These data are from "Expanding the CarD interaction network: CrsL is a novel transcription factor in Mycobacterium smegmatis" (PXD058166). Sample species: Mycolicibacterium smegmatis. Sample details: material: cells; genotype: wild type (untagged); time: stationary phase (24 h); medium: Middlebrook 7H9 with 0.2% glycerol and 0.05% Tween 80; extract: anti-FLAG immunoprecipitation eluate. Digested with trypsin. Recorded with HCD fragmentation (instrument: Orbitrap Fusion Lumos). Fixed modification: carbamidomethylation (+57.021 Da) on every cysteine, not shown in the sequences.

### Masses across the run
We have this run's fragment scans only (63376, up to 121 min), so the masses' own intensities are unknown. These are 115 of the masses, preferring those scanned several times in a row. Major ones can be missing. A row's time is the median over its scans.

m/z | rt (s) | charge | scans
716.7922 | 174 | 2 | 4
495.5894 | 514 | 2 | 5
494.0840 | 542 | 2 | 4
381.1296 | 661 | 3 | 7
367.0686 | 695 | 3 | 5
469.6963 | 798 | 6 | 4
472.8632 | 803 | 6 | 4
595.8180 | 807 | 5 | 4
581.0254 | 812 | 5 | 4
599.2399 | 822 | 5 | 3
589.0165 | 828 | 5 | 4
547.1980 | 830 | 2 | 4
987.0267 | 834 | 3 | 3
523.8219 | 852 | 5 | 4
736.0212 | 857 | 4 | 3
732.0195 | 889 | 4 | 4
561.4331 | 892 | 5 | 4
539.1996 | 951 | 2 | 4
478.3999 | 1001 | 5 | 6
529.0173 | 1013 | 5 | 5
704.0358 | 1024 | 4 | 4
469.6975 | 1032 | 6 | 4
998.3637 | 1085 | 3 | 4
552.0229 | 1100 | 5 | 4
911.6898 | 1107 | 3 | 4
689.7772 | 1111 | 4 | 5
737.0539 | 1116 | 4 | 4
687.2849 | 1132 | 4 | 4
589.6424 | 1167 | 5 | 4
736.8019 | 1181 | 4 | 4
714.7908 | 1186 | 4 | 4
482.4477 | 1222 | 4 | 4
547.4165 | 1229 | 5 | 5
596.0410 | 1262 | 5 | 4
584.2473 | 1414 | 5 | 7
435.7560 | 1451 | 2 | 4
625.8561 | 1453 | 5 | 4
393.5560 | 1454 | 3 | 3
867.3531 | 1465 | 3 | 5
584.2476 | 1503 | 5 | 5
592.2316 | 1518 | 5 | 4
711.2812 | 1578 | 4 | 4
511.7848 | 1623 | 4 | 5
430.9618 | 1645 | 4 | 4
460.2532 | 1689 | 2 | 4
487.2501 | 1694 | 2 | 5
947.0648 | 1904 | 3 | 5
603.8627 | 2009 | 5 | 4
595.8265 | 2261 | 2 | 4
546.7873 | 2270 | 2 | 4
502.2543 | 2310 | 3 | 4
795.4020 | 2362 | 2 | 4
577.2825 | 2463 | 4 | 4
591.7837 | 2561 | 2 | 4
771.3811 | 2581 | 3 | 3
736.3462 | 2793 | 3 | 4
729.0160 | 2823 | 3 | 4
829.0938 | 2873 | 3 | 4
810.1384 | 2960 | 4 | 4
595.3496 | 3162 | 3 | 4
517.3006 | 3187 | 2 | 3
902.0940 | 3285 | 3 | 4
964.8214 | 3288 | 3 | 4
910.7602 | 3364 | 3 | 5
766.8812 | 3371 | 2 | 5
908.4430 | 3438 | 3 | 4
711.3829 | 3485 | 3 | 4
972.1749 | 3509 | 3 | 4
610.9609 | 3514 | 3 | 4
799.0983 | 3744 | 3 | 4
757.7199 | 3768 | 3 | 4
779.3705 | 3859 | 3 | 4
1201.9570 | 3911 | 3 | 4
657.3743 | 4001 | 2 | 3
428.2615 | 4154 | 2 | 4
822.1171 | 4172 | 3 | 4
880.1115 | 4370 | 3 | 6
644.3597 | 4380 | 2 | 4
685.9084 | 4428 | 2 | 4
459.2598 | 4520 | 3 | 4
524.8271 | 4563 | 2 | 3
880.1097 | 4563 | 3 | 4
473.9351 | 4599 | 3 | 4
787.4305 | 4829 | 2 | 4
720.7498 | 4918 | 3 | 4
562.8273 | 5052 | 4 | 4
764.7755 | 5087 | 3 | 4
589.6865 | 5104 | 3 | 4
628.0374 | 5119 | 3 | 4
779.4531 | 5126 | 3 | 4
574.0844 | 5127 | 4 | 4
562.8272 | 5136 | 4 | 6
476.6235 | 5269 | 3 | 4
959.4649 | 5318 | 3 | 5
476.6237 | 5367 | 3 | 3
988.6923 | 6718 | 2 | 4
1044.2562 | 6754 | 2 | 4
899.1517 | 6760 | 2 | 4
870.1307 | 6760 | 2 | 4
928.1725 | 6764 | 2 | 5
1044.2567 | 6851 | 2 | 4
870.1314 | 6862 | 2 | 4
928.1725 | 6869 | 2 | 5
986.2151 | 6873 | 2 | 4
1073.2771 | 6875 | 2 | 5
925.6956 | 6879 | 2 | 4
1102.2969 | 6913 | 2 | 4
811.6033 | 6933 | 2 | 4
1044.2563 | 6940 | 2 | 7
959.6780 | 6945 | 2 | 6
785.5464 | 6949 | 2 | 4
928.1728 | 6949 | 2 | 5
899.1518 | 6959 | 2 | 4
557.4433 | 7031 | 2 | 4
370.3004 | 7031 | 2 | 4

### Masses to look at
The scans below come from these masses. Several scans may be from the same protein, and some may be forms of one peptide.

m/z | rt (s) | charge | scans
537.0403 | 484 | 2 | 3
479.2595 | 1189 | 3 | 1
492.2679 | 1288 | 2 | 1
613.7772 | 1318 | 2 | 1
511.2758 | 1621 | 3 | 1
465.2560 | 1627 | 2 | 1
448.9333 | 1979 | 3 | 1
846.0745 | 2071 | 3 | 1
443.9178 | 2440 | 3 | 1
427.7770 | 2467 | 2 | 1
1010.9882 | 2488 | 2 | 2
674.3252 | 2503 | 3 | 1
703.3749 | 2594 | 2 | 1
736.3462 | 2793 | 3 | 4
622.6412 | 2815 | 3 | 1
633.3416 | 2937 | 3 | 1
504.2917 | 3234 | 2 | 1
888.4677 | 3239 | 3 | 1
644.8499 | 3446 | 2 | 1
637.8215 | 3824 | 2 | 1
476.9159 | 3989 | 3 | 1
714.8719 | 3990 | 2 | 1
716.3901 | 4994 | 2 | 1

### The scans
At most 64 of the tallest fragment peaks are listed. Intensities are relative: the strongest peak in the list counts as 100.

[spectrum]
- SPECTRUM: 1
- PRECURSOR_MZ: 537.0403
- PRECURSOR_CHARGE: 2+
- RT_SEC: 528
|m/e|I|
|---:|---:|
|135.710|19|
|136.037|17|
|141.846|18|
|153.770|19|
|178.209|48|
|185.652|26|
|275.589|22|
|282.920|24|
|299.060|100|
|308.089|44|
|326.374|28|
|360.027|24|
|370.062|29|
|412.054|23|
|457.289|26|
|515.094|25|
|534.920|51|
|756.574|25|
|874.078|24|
Shortlist: no confident match

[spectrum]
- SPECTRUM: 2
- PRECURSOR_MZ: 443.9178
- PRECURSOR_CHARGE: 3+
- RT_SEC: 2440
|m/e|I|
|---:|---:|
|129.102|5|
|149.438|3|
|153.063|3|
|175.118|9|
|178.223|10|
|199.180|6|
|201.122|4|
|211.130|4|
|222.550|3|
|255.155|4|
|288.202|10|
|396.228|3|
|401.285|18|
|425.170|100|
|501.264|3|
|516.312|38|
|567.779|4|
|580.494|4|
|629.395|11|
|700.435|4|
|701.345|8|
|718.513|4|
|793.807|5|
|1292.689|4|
Shortlist:
1) GKSVEEALDILR 99%
Fragment assignments:
m/z 175.118: y1
m/z 288.202: y2
m/z 401.285: y3
m/z 501.264: b5
m/z 516.312: y4
m/z 629.395: y5
m/z 700.435: y6
m/z 701.345: b7

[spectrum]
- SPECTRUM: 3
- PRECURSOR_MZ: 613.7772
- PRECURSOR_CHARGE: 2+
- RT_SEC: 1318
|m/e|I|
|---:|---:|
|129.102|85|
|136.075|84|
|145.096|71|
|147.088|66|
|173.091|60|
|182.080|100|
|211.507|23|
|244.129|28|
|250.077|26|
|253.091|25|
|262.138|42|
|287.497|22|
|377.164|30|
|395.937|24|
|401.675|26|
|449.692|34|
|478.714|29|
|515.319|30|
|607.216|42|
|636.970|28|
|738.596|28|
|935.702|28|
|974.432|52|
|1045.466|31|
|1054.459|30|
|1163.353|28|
Shortlist:
1) TAALDRCDAAY 90%
Fragment assignments:
m/z 136.075: immonium Y
m/z 145.096: a2
m/z 173.091: b2
m/z 182.080: y1
m/z 244.129: b3
m/z 478.714: b9-H2O++
m/z 974.432: b9
m/z 1045.466: b10
m/z 1054.459: y9

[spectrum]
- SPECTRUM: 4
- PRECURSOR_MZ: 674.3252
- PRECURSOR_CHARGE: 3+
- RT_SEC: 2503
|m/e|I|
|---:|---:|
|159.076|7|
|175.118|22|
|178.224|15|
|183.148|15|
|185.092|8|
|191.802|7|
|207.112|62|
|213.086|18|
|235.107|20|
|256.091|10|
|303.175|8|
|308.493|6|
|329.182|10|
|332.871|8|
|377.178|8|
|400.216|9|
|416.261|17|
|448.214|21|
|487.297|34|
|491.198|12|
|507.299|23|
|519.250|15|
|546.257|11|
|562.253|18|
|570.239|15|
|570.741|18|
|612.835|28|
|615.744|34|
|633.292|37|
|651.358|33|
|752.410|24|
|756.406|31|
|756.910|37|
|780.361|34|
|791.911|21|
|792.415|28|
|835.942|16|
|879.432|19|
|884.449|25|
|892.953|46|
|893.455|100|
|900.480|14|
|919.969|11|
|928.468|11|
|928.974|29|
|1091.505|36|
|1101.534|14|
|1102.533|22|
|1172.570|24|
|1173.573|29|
Shortlist:
1) AVASAISGDASPDVFNAASDR 99%
Fragment assignments:
m/z 175.118: y1
m/z 329.182: b4
m/z 377.178: y3
m/z 400.216: b5
m/z 448.214: y4
m/z 519.250: y5
m/z 546.257: y10++
m/z 633.292: y6
m/z 780.361: y7
m/z 879.432: y8
m/z 1091.505: y10

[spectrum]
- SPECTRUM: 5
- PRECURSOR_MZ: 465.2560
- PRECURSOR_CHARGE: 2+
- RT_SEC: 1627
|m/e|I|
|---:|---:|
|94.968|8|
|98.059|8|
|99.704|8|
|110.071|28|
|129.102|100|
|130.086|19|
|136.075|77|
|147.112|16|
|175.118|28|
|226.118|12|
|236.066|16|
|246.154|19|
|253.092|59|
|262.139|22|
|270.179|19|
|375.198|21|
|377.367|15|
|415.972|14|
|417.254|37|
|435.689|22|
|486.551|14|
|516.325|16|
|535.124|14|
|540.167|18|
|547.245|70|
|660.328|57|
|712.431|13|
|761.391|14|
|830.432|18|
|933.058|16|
Shortlist:
1) VGILGDEAR 95%
Fragment assignments:
m/z 129.102: a2
m/z 175.118: y1
m/z 246.154: y2
m/z 270.179: b3
m/z 375.198: y3
m/z 547.245: y5
m/z 660.328: y6
m/z 830.432: y8

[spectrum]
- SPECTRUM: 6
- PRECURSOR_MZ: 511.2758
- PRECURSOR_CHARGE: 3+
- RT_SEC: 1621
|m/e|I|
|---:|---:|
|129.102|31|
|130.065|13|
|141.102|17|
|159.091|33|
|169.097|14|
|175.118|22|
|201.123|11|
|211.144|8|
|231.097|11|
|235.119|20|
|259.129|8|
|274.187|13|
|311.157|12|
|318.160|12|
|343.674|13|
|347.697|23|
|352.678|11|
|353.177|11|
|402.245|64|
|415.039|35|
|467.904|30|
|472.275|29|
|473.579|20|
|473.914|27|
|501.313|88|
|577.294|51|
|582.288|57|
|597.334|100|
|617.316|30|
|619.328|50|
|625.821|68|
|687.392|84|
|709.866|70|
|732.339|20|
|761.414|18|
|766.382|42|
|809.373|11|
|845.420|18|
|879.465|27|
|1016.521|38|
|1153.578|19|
Shortlist:
1) LPAPHGGSQWVQVR 99%
Fragment assignments:
m/z 141.102: internal PA-CO
m/z 159.091: immonium W
m/z 169.097: internal PA
m/z 175.118: y1
m/z 211.144: b2
m/z 235.119: internal PH
m/z 274.187: y2
m/z 402.245: y3
m/z 473.579: y13+++
m/z 473.914: y13+++ M+1
m/z 501.313: y4
m/z 577.294: y10++
m/z 625.821: y11++
m/z 687.392: y5
m/z 709.866: y13++
m/z 845.420: b9
m/z 1016.521: y9
m/z 1153.578: y10

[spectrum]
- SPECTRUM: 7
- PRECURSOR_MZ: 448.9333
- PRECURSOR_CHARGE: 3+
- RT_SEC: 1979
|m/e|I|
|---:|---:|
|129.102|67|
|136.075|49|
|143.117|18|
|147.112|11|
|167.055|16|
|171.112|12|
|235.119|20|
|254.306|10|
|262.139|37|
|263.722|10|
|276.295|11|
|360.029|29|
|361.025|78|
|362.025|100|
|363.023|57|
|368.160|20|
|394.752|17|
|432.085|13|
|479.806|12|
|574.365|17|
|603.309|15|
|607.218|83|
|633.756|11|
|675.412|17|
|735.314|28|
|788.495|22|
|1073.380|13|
Shortlist:
1) GTEVGILTTIGRK 90%
Fragment assignments:
m/z 129.102: y1-H2O
m/z 147.112: y1
m/z 394.752: y7++
m/z 479.806: y9++
m/z 574.365: y5
m/z 675.412: y6
m/z 788.495: y7

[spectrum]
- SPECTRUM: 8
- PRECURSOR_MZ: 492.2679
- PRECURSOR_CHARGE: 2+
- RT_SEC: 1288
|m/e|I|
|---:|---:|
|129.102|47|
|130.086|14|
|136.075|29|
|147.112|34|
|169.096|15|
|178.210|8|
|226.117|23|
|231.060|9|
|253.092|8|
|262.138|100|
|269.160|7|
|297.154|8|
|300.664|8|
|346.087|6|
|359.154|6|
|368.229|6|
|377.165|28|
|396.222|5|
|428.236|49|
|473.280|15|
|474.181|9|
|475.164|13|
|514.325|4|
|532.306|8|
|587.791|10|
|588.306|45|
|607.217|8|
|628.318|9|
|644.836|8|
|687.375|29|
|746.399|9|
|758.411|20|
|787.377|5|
Shortlist:
1) AGPAVDALNR 99%
Fragment assignments:
m/z 226.117: b3
m/z 269.160: a4
m/z 297.154: b4
m/z 368.229: a5
m/z 396.222: b5
m/z 428.236: y8++
m/z 473.280: y4
m/z 588.306: y5
m/z 687.375: y6
m/z 758.411: y7

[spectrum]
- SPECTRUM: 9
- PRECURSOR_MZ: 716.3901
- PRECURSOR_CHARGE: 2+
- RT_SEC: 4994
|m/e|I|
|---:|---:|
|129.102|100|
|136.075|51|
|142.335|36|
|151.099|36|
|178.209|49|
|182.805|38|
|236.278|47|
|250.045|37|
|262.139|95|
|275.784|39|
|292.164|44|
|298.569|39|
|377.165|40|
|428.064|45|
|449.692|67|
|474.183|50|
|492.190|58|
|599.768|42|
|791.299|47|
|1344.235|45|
Shortlist:
1) KPSTLEIASEIDK isolated at M+1 60%
Fragment assignments:
m/z 129.102: y1-H2O
m/z 262.139: y2

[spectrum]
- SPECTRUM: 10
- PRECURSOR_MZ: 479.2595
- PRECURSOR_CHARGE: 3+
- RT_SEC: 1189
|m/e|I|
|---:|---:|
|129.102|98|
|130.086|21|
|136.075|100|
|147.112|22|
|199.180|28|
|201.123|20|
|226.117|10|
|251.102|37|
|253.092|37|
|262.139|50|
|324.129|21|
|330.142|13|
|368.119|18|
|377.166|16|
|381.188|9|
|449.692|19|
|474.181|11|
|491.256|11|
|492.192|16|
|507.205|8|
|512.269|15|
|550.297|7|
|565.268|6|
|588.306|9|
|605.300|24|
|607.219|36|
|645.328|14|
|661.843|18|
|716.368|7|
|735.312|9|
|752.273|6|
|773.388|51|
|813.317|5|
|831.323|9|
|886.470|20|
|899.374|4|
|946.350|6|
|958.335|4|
Shortlist:
1) IIGEHLGAGPSGATR 99%
Fragment assignments:
m/z 199.180: a2
m/z 226.117: internal AGP
m/z 324.129: internal GEH
m/z 491.256: y5
m/z 512.269: y11++
m/z 550.297: b5
m/z 588.306: y6
m/z 605.300: y13++
m/z 645.328: y7
m/z 661.843: y14++
m/z 716.368: y8
m/z 773.388: y9
m/z 886.470: y10

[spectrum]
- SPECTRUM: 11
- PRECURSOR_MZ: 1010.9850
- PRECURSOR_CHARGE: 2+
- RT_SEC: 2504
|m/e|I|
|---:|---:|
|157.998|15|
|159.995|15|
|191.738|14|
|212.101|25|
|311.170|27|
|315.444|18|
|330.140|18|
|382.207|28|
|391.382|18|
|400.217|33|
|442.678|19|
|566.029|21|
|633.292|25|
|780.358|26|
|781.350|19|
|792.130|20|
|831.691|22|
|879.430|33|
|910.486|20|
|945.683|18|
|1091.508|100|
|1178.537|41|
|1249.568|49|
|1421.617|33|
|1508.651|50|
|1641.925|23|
Same neutral mass as scan 4, in a different charge state and at about the same time. Recurring here: scan 4's b5, y6, y7, y8 and y10.
Shortlist:
1) AVASAISGDASPDVFNAASDR 90%
Fragment assignments:
m/z 311.170: b4-H2O
m/z 382.207: b5-H2O
m/z 400.217: b5
m/z 633.292: y6
m/z 780.358: y7
m/z 879.430: y8
m/z 1091.508: y10
m/z 1178.537: y11
m/z 1249.568: y12
m/z 1421.617: y14
m/z 1508.651: y15

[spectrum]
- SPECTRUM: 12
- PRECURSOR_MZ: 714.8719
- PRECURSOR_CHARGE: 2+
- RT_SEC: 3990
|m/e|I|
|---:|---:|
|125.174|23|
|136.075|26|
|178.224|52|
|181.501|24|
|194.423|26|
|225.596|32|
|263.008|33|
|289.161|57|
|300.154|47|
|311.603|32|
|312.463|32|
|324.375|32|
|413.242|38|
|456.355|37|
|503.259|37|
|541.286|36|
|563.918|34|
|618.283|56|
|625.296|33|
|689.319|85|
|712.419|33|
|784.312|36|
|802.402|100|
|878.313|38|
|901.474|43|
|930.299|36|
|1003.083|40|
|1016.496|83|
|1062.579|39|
Shortlist:
1) ADLLDVIADVDNR 99%
Fragment assignments:
m/z 289.161: y2
m/z 300.154: b3
m/z 413.242: b4
m/z 503.259: y4
m/z 618.283: y5
m/z 689.319: y6
m/z 802.402: y7
m/z 901.474: y8
m/z 1016.496: y9

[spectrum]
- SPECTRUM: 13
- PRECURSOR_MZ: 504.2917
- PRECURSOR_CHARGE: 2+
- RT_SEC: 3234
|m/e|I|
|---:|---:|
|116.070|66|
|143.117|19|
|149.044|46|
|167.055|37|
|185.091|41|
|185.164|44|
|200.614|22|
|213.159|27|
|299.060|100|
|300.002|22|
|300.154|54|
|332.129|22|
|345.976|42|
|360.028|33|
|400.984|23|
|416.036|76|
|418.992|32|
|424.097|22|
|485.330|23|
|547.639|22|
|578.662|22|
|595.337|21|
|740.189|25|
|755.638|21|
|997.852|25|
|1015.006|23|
Shortlist:
1) LVAVDPLPSP 75%
Fragment assignments:
m/z 116.070: y1
m/z 185.091: y2-H2O
m/z 185.164: a2
m/z 213.159: b2
m/z 300.154: y3
m/z 595.337: b6

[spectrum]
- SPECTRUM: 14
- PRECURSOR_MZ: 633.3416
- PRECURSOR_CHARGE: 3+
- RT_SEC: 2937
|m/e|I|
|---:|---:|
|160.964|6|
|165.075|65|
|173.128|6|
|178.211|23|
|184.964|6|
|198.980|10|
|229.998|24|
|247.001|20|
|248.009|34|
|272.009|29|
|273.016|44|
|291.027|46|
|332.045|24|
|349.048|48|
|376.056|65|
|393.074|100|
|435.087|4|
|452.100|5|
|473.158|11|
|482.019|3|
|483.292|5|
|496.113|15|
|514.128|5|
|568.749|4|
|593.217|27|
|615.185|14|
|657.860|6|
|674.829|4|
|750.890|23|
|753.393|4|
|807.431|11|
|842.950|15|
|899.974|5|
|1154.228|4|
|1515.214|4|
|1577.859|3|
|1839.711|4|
Shortlist:
1) VNALGEIREEVTALNNR 90%
Fragment assignments:
m/z 657.860: y11++
m/z 750.890: y13++
m/z 807.431: y14++
m/z 842.950: y15++
m/z 899.974: y16++

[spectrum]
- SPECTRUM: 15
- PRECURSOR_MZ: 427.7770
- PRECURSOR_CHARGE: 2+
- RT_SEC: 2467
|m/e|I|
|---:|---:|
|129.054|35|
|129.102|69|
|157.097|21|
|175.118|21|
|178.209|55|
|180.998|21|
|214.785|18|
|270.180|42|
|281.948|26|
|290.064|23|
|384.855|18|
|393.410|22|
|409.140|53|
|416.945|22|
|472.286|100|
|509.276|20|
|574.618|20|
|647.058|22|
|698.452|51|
Shortlist:
1) GVLLPSLR 75%
Fragment assignments:
m/z 129.102: a2
m/z 157.097: b2
m/z 175.118: y1
m/z 270.180: b3
m/z 472.286: y4
m/z 698.452: y6

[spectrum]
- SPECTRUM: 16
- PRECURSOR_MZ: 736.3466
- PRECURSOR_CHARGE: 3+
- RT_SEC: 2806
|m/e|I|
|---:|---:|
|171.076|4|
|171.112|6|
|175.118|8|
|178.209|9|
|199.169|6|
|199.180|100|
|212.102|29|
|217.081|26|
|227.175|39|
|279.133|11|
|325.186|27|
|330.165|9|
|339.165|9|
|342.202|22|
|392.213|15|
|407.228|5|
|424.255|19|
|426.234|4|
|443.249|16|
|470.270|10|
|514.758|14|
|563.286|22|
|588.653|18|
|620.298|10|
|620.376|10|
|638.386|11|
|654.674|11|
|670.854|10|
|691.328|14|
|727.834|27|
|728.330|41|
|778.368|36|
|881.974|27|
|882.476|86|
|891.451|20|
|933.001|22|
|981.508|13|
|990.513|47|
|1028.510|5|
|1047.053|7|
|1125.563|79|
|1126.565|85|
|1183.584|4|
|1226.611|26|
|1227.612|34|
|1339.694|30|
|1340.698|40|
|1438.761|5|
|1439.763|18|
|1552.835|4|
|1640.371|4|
Shortlist: no confident match
Seems to contain ions of: LLDTPNLVLTPHIASAGESTR, charge 3, m/z 735.74; its peaks: y1 175.118, b2 227.175, b3 342.202, b4 443.249, y6 620.298, y8 778.368, y9 891.451, y10 1028.510, y11 1125.563, y12 1226.611, y13 1339.694, y14 1438.761

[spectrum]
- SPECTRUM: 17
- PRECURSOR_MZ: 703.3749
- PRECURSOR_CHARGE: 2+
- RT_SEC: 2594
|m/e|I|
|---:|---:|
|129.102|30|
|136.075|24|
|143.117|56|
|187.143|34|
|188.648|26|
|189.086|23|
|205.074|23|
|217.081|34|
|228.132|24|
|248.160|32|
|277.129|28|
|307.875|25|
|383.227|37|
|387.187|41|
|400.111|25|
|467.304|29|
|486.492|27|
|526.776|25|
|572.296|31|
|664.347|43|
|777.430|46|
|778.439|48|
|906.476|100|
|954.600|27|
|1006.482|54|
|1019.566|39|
Shortlist: unidentified

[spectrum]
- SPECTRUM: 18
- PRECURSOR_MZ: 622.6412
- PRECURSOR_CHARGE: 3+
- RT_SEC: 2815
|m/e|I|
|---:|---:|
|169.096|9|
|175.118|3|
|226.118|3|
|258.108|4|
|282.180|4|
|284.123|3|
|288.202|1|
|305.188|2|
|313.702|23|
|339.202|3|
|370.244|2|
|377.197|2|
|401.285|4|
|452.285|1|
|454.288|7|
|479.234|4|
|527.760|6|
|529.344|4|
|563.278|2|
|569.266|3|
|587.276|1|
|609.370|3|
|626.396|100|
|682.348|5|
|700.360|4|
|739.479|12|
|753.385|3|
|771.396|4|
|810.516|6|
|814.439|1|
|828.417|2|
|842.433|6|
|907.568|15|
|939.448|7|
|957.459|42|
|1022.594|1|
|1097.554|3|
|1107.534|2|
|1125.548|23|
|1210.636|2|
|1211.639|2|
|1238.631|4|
Shortlist:
1) GGQDAIAQAYSGVMWRR 25%
Fragment assignments:
m/z 175.118: y1
m/z 527.760: y8++
m/z 563.278: y9++
m/z 957.459: b10-H2O
m/z 1107.534: y9-H2O
m/z 1125.548: y9
Further peaks fit a co-eluting peptide: ESDRVIAADPAIPQLLR, charge 3, m/z 622.02; its peaks: y2 288.202, y3 401.285, y4 529.344, b5 587.276, y5 626.396, b6 700.360, y6 739.479, b7 771.396, y7 810.516, b8 842.433, y8 907.568, y9 1022.594, b12 1238.631

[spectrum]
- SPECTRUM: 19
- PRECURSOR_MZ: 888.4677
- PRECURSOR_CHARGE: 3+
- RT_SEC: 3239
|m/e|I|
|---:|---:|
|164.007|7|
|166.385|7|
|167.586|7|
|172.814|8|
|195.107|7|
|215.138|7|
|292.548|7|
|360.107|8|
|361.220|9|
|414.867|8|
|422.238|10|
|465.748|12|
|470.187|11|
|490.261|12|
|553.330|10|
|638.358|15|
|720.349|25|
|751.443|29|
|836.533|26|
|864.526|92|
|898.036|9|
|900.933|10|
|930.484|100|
Shortlist:
1) RGDLPVLLPEDQTGELPITEESVR 90%
Fragment assignments:
m/z 215.138: internal IT
m/z 361.220: y3
m/z 465.748: y8++
m/z 470.187: internal PEDQ
m/z 490.261: y4
m/z 638.358: b6
m/z 720.349: y6
m/z 751.443: b7
m/z 836.533: a8
m/z 864.526: b8
m/z 930.484: y8

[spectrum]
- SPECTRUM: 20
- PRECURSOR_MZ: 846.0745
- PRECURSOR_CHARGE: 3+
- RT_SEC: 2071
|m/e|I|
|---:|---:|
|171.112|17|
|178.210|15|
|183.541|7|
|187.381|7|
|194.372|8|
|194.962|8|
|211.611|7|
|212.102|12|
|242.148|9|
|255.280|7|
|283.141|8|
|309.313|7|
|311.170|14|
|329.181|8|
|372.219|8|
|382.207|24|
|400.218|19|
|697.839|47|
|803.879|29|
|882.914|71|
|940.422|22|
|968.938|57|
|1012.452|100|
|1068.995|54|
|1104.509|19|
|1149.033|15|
Against scan 4, this peptide measures about 515.25 Da heavier. Shared peaks include scan 4's b4 and b5. Shifted by that mass, divided by the ion's charge: scan 4's y10++ to 803.879 (y15++ here).
Shortlist:
1) AVASAISGDASPDVFNAASDRSNSAR 90%
Fragment assignments:
m/z 171.112: b2
m/z 242.148: b3
m/z 311.170: b4-H2O
m/z 329.181: b4
m/z 382.207: b5-H2O
m/z 400.218: b5
m/z 697.839: y13++
m/z 803.879: y15++
m/z 882.914: y17++
m/z 940.422: y18++
m/z 968.938: y19++
m/z 1012.452: y20++
m/z 1068.995: y21++
m/z 1104.509: y22++

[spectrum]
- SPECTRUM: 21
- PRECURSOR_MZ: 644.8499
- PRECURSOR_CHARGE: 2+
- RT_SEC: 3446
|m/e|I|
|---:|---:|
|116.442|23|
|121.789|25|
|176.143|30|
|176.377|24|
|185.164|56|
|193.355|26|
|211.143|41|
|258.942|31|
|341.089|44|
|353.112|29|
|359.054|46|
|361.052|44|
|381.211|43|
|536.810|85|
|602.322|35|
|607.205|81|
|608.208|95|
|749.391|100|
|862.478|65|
Shortlist:
1) DTPLLFLQEGR 90%
Fragment assignments:
m/z 536.810: y9++
m/z 602.322: y5
m/z 749.391: y6
m/z 862.478: y7

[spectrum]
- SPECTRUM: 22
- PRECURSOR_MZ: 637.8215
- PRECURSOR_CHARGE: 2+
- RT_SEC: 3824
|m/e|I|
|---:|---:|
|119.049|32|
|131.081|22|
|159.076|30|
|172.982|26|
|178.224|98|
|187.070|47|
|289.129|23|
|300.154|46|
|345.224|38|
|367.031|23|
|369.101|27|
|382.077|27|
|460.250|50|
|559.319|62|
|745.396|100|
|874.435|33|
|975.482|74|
Shortlist:
1) DALTEWVDAVR 99%
Fragment assignments:
m/z 159.076: a2
m/z 187.070: b2
m/z 300.154: b3
m/z 345.224: y3
m/z 460.250: y4
m/z 559.319: y5
m/z 745.396: y6
m/z 874.435: y7
m/z 975.482: y8

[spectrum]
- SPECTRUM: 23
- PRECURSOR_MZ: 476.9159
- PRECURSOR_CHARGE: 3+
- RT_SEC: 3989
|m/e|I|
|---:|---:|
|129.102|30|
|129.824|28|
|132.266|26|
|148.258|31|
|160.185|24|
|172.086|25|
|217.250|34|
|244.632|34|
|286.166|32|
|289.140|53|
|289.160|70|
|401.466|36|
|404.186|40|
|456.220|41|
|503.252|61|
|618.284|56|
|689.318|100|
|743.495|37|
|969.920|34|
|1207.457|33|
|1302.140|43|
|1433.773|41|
Same neutral mass as scan 12, at another charge and at about the same time. Shared peaks include scan 12's y2, y4, y5 and y6.
Shortlist:
1) ADLLDVIADVDNR 90%
Fragment assignments:
m/z 289.160: y2
m/z 404.186: y3
m/z 503.252: y4
m/z 618.284: y5
m/z 689.318: y6

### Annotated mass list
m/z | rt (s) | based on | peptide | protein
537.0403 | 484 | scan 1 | no label | -
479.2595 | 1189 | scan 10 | IIGEHLGAGPSGATR | ABC transporter, permease (I7FHR6)
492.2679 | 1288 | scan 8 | AGPAVDALNR | Uncharacterized protein (I7FPN5)
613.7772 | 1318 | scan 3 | TAALDRCDAAY | Uncharacterized protein (I7FPN5)
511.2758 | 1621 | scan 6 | LPAPHGGSQWVQVR | LppP protein (A0R0R0)
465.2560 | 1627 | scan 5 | VGILGDEAR | Lipoprotein peptidase LpqM (I7GED1)
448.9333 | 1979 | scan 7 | GTEVGILTTIGRK | Deazaflavin-dependent nitroreductase family protein (A0R4Y6)
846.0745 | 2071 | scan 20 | AVASAISGDASPDVFNAASDRSNSAR | Uncharacterized protein (I7FPN5)
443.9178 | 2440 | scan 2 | GKSVEEALDILR | rplV
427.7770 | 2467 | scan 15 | GVLLPSLR (uncertain) | Lipoprotein peptidase LpqM (I7GED1), if the peptide is right
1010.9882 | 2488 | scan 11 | AVASAISGDASPDVFNAASDR | Uncharacterized protein (I7FPN5)
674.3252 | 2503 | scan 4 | AVASAISGDASPDVFNAASDR | Uncharacterized protein (I7FPN5)
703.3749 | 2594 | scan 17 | no label | -
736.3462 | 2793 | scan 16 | no label | -
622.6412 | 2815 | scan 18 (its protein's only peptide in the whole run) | GGQDAIAQAYSGVMWRR (only a guess) | L-carnitine dehydratase/bile acid-inducible protein F (I7F7P9), if the peptide is right (rests on one peptide)
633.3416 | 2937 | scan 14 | VNALGEIREEVTALNNR | smc
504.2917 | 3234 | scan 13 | LVAVDPLPSP (uncertain) | LppP protein (A0R0R0), if the peptide is right
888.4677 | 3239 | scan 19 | RGDLPVLLPEDQTGELPITEESVR | Lipoprotein peptidase LpqM (I7GED1)
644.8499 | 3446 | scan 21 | DTPLLFLQEGR | Deazaflavin-dependent nitroreductase family protein (A0R4Y6)
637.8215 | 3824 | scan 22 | DALTEWVDAVR | Uncharacterized protein (I7FPN5)
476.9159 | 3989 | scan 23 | ADLLDVIADVDNR | smc
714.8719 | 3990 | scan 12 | ADLLDVIADVDNR | smc
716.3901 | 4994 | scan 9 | KPSTLEIASEIDK isolated at M+1 (uncertain) | smc, if the peptide is right

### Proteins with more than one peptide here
- Scans 3, 4, 8, 11, 20 and 22: 5 peptides of Uncharacterized protein (MSMEI_4222, I7FPN5). These scans cover residues 116-125 and 144-191 of its 191 residues.
- Scans 5 and 19: 2 peptides of Lipoprotein peptidase LpqM (MSMEI_4786, I7GED1). These scans cover residues 282-305 and 473-481 of its 487 residues. Scan 15 may belong here too.
- Scans 7 and 21: 2 peptides of Deazaflavin-dependent nitroreductase family protein (MSMEG_5998, A0R4Y6). These scans cover residues 50-62 and 68-78 of its 159 residues.
- Scans 12, 14 and 23: 2 peptides of Chromosome partition protein Smc (smc, I7FBB2). These scans cover residues 877-893 and 1023-1035 of its 1195 residues. Scan 9 may belong here too.